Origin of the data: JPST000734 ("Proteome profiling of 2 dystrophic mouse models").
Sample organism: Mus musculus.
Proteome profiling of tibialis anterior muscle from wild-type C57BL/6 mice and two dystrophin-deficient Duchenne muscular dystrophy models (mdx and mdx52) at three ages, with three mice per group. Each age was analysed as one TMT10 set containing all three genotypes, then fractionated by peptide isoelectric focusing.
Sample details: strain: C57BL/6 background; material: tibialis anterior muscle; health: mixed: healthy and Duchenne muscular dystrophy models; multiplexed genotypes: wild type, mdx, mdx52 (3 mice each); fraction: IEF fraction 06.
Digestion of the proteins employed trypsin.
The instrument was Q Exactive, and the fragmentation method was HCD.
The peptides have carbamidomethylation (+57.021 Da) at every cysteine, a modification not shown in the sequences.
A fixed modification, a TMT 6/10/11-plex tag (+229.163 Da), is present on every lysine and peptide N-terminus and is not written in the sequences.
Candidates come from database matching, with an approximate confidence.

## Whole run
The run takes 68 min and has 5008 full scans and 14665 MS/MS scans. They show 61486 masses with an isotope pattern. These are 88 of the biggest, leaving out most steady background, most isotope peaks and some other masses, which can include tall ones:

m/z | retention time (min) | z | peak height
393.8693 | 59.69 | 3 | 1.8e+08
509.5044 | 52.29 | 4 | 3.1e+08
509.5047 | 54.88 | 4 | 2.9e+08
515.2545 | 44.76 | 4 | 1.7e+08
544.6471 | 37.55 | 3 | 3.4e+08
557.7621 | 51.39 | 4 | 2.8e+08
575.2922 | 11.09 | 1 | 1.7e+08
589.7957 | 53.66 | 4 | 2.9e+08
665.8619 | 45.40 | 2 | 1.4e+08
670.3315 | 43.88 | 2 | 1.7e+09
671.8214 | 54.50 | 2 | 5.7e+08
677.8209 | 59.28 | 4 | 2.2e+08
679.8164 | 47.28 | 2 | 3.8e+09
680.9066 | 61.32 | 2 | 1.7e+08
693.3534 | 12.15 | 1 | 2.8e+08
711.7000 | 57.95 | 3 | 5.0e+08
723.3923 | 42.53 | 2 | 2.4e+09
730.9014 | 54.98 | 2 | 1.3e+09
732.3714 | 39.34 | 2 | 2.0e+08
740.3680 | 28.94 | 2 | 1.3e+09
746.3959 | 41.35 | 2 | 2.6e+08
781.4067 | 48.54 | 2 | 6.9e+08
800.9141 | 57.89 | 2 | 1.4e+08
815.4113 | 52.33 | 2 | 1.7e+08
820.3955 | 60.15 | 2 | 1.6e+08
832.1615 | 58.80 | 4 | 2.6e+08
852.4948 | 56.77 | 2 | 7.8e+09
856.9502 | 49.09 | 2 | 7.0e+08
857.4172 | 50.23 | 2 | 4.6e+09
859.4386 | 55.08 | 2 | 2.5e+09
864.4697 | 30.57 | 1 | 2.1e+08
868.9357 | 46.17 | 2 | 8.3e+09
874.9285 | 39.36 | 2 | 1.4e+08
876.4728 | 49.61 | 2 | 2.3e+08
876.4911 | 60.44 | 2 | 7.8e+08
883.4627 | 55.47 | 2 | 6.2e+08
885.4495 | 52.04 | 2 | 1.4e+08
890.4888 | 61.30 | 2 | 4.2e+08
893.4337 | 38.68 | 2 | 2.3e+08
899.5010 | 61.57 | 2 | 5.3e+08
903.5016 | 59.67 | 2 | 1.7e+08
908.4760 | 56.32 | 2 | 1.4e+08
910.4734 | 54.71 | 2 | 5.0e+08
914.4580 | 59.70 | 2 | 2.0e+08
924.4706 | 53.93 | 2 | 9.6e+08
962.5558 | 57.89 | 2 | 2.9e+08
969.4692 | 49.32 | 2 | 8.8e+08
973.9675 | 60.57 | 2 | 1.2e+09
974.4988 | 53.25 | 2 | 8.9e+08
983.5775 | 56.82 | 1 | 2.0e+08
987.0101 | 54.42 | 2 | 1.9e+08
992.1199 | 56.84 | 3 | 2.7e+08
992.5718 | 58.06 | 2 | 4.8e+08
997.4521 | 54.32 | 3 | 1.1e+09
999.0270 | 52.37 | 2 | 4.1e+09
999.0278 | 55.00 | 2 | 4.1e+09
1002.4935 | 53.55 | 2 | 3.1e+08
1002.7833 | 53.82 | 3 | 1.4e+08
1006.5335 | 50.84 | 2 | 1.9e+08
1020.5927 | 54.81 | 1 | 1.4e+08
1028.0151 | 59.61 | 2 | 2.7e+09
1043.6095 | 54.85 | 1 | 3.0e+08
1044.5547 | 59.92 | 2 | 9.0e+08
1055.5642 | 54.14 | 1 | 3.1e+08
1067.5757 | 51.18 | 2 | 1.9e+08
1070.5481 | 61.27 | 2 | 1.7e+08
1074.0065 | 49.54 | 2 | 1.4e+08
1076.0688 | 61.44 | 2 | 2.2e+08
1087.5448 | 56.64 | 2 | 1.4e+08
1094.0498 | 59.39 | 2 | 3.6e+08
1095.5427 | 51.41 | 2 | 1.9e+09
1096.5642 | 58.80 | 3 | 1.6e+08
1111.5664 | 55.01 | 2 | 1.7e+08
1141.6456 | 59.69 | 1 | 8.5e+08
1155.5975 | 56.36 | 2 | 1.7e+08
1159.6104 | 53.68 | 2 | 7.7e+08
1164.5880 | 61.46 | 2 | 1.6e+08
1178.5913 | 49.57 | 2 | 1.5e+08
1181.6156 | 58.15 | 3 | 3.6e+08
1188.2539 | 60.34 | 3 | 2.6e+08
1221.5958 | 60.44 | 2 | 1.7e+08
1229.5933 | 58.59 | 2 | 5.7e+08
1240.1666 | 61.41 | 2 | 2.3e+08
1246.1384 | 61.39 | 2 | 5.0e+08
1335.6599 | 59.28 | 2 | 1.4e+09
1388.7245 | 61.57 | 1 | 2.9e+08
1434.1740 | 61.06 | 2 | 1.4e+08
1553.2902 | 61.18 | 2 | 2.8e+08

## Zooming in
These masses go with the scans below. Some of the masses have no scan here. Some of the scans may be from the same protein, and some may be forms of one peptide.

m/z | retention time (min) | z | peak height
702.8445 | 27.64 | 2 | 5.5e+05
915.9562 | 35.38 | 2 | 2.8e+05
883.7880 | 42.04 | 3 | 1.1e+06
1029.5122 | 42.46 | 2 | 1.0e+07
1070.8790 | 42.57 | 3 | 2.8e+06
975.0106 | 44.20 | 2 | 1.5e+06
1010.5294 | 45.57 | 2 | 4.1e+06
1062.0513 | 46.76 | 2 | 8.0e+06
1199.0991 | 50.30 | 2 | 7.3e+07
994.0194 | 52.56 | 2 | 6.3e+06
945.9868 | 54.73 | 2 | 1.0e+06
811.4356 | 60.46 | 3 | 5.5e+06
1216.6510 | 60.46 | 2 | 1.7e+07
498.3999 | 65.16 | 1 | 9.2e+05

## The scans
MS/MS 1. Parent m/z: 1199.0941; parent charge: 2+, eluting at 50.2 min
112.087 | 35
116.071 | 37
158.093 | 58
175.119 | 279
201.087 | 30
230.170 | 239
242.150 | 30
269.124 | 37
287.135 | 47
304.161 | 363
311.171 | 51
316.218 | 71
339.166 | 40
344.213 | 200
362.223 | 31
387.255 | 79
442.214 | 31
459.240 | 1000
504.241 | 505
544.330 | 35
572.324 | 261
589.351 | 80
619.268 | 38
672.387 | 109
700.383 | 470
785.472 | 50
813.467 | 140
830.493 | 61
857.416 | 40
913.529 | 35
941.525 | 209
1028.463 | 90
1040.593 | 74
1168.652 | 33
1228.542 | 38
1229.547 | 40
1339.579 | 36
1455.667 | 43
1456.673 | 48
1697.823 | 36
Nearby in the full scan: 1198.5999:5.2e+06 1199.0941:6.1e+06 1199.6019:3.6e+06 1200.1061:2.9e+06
Marked peaks: no assignments
Top candidate: unassigned

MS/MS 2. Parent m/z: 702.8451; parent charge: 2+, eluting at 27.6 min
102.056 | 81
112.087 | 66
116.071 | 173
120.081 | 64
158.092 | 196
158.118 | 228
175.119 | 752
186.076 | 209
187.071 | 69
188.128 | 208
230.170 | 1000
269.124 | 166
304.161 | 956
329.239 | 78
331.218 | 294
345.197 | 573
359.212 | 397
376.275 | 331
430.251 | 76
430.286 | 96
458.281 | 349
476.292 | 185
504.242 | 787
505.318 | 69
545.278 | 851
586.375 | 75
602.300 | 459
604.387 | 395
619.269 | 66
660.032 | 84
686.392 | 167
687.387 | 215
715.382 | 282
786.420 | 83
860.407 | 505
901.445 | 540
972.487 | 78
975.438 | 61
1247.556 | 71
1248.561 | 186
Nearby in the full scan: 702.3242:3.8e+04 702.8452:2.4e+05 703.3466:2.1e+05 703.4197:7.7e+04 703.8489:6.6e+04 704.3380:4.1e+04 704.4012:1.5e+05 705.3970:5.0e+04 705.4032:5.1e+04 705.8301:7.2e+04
Marked peaks:
- 175.119: y1 +R
- 304.161: y2 +E
- 504.242: y4 +AE
- 619.269: y5 +D
- 860.407: y8 +GLA
- 975.438: y9 +D
- 359.212: b1 +E
- 430.251: b2 +A
- 545.278: b3 +D
- 602.300: b4 +G
- 715.382: b5 +L
- 786.420: b6 +A
- 901.445: b7 +D
- 972.487: b8 +A
- 158.092: y1-NH3
- 331.218: a1
- 687.387: a5
- 187.071: internal AD
- 102.056: Imm-E
- 112.087: Imm-R-NH3
- 230.170: whole tag
Top candidate: EADGLADAEER
Certainty: 99%
From: Myosin-4 (Myh4, Q5SX39)

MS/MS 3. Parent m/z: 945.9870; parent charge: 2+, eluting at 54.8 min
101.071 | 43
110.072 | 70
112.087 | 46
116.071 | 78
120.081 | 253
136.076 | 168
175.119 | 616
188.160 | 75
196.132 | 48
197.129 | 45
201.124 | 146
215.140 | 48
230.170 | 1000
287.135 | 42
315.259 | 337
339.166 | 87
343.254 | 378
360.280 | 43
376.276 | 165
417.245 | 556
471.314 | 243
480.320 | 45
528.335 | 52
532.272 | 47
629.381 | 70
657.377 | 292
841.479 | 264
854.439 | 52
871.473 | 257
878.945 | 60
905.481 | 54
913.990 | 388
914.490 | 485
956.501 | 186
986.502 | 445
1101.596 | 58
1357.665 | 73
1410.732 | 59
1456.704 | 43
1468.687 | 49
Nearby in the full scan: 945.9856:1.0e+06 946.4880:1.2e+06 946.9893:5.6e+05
Marked peaks:
- 175.119: y1 +R
- 417.245: y3 +LE
- 532.272: y4 +D
- 905.481: y7 +LM(+15.99)L
- 343.254: b1 +L
- 471.314: b2 +Q
- 528.335: b3 +G
- 657.377: b4 +E
- 871.473: b6 +VD
- 986.502: b7 +D
- 287.135: y2-NH3
- 841.479: y7-CH4SO
- 956.501: y8-CH4SO
- 854.439: b6-NH3
- 1410.732: b11-CH4SO
- 315.259: a1
- 629.381: a4
- 913.990: parent-CH4SO++
- 101.071: Imm-Q
- 112.087: Imm-R-NH3
- 230.170: whole tag
- 914.490: parent-CH4SO++ M+1
Top candidate: LQGEVDDLM(+15.99)LDLER
Certainty: 99%
From: a variant or close relative of Myosin-4 (Myh4, Q5SX39)

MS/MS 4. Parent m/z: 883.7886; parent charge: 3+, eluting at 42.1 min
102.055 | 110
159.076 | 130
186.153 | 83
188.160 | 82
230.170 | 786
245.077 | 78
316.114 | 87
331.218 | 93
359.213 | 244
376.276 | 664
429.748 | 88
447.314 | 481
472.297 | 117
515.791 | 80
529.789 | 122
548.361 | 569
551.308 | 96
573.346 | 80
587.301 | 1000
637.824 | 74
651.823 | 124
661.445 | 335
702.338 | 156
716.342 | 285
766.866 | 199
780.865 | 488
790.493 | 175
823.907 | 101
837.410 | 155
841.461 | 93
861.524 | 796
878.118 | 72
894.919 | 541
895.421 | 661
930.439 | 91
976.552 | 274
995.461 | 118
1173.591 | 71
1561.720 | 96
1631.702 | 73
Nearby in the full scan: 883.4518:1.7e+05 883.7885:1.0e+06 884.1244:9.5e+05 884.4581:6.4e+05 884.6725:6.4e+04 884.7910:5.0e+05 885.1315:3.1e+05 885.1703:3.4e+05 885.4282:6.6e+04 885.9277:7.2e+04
Marked peaks:
- 376.276: y1 +K
- 447.314: y2 +A
- 548.361: y3 +T
- 661.445: y4 +L
- 790.493: y5 +E
- 861.524: y6 +A
- 976.552: y7 +N(+0.98)
- 359.213: b1 +E
- 472.297: b2 +L
- 573.346: b3 +T
- 429.748: b5++ +ER
- 529.789: b7++ +AE
- 1173.591: b8 +D
- 587.301: b8++
- 651.823: b9++ +E
- 716.342: b10++ +E
- 780.865: b11++ +E
- 837.410: b12++ +I
- 894.919: b13++ +N(+0.98)
- 930.439: b14++ +A
- 841.461: b5-NH3
- 331.218: a1
- 878.118: parent-NH3+++
- 245.077: internal ED
- 316.114: internal AED
- 102.055: Imm-E
- 230.170: whole tag
- 895.421: b13++ M+1
Top candidate: ELTERAEDEEEIN(+0.98)AELTAK
Certainty: 99%
From: Myosin-4 (Myh4, Q5SX39)

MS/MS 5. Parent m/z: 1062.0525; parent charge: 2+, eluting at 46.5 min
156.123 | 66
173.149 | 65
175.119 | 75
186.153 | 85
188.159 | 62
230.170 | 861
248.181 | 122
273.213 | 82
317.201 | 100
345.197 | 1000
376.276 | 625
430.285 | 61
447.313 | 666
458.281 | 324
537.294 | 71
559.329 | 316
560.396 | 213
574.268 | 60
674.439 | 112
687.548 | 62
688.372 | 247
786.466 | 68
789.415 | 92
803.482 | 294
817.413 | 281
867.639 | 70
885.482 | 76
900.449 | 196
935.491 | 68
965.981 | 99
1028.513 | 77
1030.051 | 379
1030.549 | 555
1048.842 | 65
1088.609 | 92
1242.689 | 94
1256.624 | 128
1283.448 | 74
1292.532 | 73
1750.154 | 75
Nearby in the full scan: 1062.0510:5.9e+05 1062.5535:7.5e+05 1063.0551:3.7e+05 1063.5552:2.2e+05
Marked peaks:
- 376.276: y1 +K
- 447.313: y2 +A
- 560.396: y3 +I
- 674.439: y4 +N
- 803.482: y5 +E
- 1088.609: y8 +GLD
- 345.197: b1 +N(+0.98)
- 458.281: b2 +L
- 559.329: b3 +T
- 688.372: b4 +E
- 817.413: b5 +E
- 1242.689: y10-CH4SO
- 900.449: b6-CH4SO
- 1028.513: b8-CH4SO
- 1256.624: b10-CH4SO
- 317.201: a1
- 430.285: a2
- 789.415: a5
- 1030.051: parent-CH4SO++
- 230.170: whole tag
- 1030.549: parent-CH4SO++ M+1
Top candidate: N(+0.98)LTEEM(+15.99)AGLDENIAK
Certainty: 99%
From: Myosin-4 (Myh4, Q5SX39) (or a close relative)

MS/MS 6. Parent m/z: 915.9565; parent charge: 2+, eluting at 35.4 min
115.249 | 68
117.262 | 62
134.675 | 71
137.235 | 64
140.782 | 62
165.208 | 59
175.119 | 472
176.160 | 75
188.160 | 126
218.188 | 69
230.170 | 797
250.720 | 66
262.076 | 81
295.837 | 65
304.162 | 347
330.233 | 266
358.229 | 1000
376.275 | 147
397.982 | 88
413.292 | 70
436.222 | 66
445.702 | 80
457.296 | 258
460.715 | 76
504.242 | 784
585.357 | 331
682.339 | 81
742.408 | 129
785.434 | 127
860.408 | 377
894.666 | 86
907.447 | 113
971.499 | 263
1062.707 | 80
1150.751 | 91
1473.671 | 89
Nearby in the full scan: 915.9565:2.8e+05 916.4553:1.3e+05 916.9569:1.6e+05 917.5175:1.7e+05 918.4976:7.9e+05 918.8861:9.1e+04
Relative to scan 2, this peptide measures about 426.22 Da heavier. The peaks in common include that scan's y1, y2, y4 and y8. Moved by the same mass: that scan's b1 to 785.434 (b5 here), b3 to 971.499 (b7 here).
Marked peaks:
- 175.119: y1 +R
- 304.162: y2 +E
- 504.242: y4 +AE
- 860.408: y8
- 1473.671: y14
- 358.229: b1 +Q
- 457.296: b2 +V
- 585.357: b3 +Q
- 785.434: b5 +AE
- 971.499: b7 +AD
- 330.233: a1
- 907.447: parent-NH3++
- 230.170: whole tag
Top candidate: QVQAEADGLADAEER
Certainty: 99%
From: Myosin-4 (Myh4, Q5SX39)

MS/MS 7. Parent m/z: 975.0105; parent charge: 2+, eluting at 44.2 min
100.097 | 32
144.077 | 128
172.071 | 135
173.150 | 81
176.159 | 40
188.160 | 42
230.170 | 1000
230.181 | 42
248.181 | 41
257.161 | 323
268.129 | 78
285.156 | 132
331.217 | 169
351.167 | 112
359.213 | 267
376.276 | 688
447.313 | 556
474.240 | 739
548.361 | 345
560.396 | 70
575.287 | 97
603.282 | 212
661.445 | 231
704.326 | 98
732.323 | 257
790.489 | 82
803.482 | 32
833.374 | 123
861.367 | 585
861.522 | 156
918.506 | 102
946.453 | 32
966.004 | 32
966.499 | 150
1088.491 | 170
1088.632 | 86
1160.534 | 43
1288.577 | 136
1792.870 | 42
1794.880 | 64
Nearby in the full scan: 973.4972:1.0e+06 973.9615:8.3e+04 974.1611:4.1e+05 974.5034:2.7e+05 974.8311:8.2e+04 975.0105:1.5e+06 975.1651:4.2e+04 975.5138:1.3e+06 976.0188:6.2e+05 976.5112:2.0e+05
Against scan 4, the neutral mass is about 700.34 Da lighter. Recurring here: scan 4's b1, y1, y2, y3, y4, y5 and y6.
Marked peaks:
- 376.276: y1 +K
- 447.313: y2 +A
- 548.361: y3 +T
- 661.445: y4 +L
- 790.489: y5 +E
- 861.522: y6 +A
- 359.213: b1 +E
- 474.240: b2 +D
- 603.282: b3 +E
- 732.323: b4 +E
- 861.367: b5 +E
- 1088.491: b7 +IN
- 1288.577: b9 +AE
- 331.217: a1
- 575.287: a3
- 704.326: a4
- 833.374: a5
- 966.004: parent-H2O++
- 966.499: parent-NH3++
- 230.170: whole tag
Top candidate: EDEEEINAELTAK
Certainty: 99%
From: Myosin-4 (Myh4, Q5SX39) (or a close relative)

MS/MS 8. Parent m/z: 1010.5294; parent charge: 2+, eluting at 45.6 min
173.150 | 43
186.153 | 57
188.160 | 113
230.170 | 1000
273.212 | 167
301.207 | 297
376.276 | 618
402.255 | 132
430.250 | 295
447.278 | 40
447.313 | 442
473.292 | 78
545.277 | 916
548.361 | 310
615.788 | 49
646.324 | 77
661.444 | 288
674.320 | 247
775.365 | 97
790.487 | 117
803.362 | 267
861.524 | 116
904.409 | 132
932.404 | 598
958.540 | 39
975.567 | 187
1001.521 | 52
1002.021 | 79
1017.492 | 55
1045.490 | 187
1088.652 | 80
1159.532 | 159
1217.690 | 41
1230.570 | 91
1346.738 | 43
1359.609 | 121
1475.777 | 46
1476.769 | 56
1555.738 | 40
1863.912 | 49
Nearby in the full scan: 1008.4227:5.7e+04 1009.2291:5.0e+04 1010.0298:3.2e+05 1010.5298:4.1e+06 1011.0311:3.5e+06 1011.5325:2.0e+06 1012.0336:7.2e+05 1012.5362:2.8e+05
Compared with scan 7, the neutral mass is about 71.04 Da heavier. The peaks in common include scan 7's y1, y2, y3, y4, y5 and y6. Moved by the same mass: that scan's b1 to 430.250 (b2 here), b2 to 545.277 (b3 here), b3 to 674.320 (b4 here), b4 to 803.362 (b5 here), b5 to 932.404 (b6 here).
Marked peaks:
- 376.276: y1 +K
- 447.313: y2 +A
- 548.361: y3 +T
- 661.444: y4 +L
- 790.487: y5 +E
- 861.524: y6 +A
- 975.567: y7 +N
- 1088.652: y8 +I
- 1217.690: y9 +E
- 1346.738: y10 +E
- 1475.777: y11 +E
- 301.207: b1 +A
- 430.250: b2 +E
- 545.277: b3 +D
- 674.320: b4 +E
- 803.362: b5 +E
- 932.404: b6 +E
- 1045.490: b7 +I
- 1159.532: b8 +N
- 1230.570: b9 +A
- 1359.609: b10 +E
- 958.540: y7-NH3
- 1555.738: b12-H2O
- 273.212: a1
- 402.255: a2
- 646.324: a4
- 775.365: a5
- 904.409: a6
- 1017.492: a7
- 1001.521: parent-H2O++
- 1002.021: parent-NH3++
- 230.170: whole tag
- 1476.769: y11 M+1
Top candidate: AEDEEEINAELTAK
Certainty: 99%
From: Myosin-4 (Myh4, Q5SX39) (or a close relative)

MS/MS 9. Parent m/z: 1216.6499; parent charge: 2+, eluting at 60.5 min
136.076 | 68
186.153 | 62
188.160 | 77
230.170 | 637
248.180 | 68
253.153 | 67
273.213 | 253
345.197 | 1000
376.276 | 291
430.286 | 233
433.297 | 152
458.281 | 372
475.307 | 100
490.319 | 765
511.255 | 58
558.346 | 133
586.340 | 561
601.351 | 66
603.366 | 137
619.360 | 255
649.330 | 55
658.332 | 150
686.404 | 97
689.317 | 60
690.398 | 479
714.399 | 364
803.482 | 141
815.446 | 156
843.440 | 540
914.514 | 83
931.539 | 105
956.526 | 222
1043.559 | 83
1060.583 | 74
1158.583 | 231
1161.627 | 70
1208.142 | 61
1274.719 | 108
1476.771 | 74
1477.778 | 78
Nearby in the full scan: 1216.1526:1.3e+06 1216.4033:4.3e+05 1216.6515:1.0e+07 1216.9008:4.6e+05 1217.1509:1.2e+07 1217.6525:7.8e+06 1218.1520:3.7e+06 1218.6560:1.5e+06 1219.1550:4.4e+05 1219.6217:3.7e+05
Marked peaks:
- 376.276: y1 +K
- 433.297: y2 +G
- 490.319: y3 +G
- 619.360: y4 +E
- 690.398: y5 +A
- 803.482: y6 +I
- 931.539: y7 +Q
- 1060.583: y8 +E
- 1161.627: y9 +T
- 1274.719: y10 +L
- 1476.771: y12 +SD
- 345.197: b1 +N(+0.98)
- 458.281: b2 +L
- 586.340: b3 +Q
- 714.399: b4 +Q
- 843.440: b5 +E
- 956.526: b6 +I
- 1043.559: b7 +S
- 1158.583: b8 +D
- 601.351: y4-H2O
- 914.514: y7-NH3
- 430.286: a2
- 558.346: a3
- 686.404: a4
- 815.446: a5
- 1208.142: parent-NH3++
- 230.170: whole tag
- 1477.778: y12 M+1
Top candidate: N(+0.98)LQQEISDLTEQIAEGGK
Certainty: 99%
From: Myosin-4 (Myh4, Q5SX39) (or a close relative)

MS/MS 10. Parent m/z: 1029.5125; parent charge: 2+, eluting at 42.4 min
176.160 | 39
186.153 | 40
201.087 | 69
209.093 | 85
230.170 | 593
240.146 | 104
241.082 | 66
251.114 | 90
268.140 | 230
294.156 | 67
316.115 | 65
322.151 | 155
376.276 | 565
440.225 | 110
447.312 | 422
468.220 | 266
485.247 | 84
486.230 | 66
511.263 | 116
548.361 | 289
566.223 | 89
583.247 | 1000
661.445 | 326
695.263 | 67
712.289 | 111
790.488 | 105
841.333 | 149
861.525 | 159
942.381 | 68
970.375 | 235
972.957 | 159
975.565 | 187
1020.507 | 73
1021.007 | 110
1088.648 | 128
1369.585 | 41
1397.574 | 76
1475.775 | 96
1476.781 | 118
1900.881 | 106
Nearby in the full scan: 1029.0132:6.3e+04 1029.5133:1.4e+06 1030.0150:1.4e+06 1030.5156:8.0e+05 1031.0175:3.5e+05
Relative to scan 8, this peptide measures about 37.97 Da heavier. The peaks in common include that scan's y2, y3, y4, y5, y6, y7, y8 and y11. Shifted by that mass: that scan's b4 to 712.289, b5 to 841.333, b6 to 970.375, b10 to 1397.574.
Marked peaks:
- 376.276: y1 +K
- 447.312: y2 +A
- 548.361: y3 +T
- 661.445: y4 +L
- 790.488: y5 +E
- 861.525: y6 +A
- 975.565: y7 +N
- 1088.648: y8 +I
- 1475.775: y11 +EEE
- 712.289: b4
- 841.333: b5 +E
- 970.375: b6 +E
- 1397.574: b10
- 1020.507: parent-H2O++
- 1021.007: parent-NH3++
- 201.087: internal AE
- 230.170: whole tag
- 1476.781: y11 M+1
Top candidate: AEDEEEINAELTAK with a potassium ion in place of a proton (+37.956 Da) (unlocalised)
Certainty: 90%
From: Myosin-4 (Myh4, Q5SX39) (or a close relative)

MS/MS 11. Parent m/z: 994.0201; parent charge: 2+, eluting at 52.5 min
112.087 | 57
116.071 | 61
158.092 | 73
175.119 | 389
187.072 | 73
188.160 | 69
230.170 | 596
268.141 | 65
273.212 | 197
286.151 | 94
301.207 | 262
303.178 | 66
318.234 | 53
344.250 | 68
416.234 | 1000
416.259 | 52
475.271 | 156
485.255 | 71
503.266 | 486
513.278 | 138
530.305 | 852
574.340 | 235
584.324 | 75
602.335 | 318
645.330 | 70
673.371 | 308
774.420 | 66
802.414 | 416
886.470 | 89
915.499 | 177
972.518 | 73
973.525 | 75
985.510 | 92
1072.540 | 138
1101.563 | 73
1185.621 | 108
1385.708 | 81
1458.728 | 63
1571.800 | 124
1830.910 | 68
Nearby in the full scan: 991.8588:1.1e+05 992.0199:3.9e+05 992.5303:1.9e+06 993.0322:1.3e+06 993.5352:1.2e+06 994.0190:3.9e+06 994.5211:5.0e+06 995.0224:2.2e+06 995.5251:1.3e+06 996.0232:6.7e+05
Marked peaks:
- 175.119: y1 +R
- 303.178: y2 +Q
- 416.259: y3 +L
- 530.305: y4 +N
- 645.330: y5 +D
- 886.470: y7 +QI
- 1072.540: y9 +GE
- 1185.621: y10 +L
- 1385.708: y12 +AE
- 301.207: b1 +A
- 416.234: b2 +D
- 503.266: b3 +S
- 602.335: b4 +V
- 673.371: b5 +A
- 802.414: b6 +E
- 915.499: b7 +L
- 972.518: b8 +G
- 1101.563: b9 +E
- 158.092: y1-NH3
- 286.151: y2-NH3
- 513.278: y4-NH3
- 485.255: b3-H2O
- 584.324: b4-H2O
- 273.212: a1
- 475.271: a3
- 574.340: a4
- 774.420: a6
- 985.510: parent-NH3++
- 187.072: internal GE
- 112.087: Imm-R-NH3
- 230.170: whole tag
- 973.525: b8 M+1
Top candidate: ADSVAELGEQIDNLQR
Certainty: 99%
From: Myosin-4 (Myh4, Q5SX39) (or a close relative)

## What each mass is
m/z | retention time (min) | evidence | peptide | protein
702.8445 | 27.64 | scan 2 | EADGLADAEER | Myh4
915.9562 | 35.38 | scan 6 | QVQAEADGLADAEER | Myh4
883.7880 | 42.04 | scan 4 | ELTERAEDEEEIN(+0.98)AELTAK | Myh4
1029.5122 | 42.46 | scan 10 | AEDEEEINAELTAK plus a potassium ion in place of a proton (+37.956 Da), site not determined | Myh4 (or a close relative)
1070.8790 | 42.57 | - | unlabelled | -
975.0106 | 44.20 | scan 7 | EDEEEINAELTAK | Myh4 (or a close relative)
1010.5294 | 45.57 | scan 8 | AEDEEEINAELTAK | Myh4 (or a close relative)
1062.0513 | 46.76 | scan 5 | N(+0.98)LTEEM(+15.99)AGLDENIAK | Myh4 (or a close relative)
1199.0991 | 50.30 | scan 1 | unlabelled | -
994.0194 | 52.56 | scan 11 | ADSVAELGEQIDNLQR | Myh4 (or a close relative)
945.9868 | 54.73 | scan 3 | LQGEVDDLM(+15.99)LDLER | a variant or close relative of Myh4
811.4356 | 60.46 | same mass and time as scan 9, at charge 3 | N(+0.98)LQQEISDLTEQIAEGGK | Myh4 (or a close relative)
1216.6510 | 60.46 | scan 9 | N(+0.98)LQQEISDLTEQIAEGGK | Myh4 (or a close relative)
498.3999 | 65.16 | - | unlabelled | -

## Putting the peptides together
- Scans 2, 3, 4, 5, 6, 7, 8, 9, 10 and 11: 9 peptides of Myosin-4 (Myh4, Q5SX39) or of its close relatives.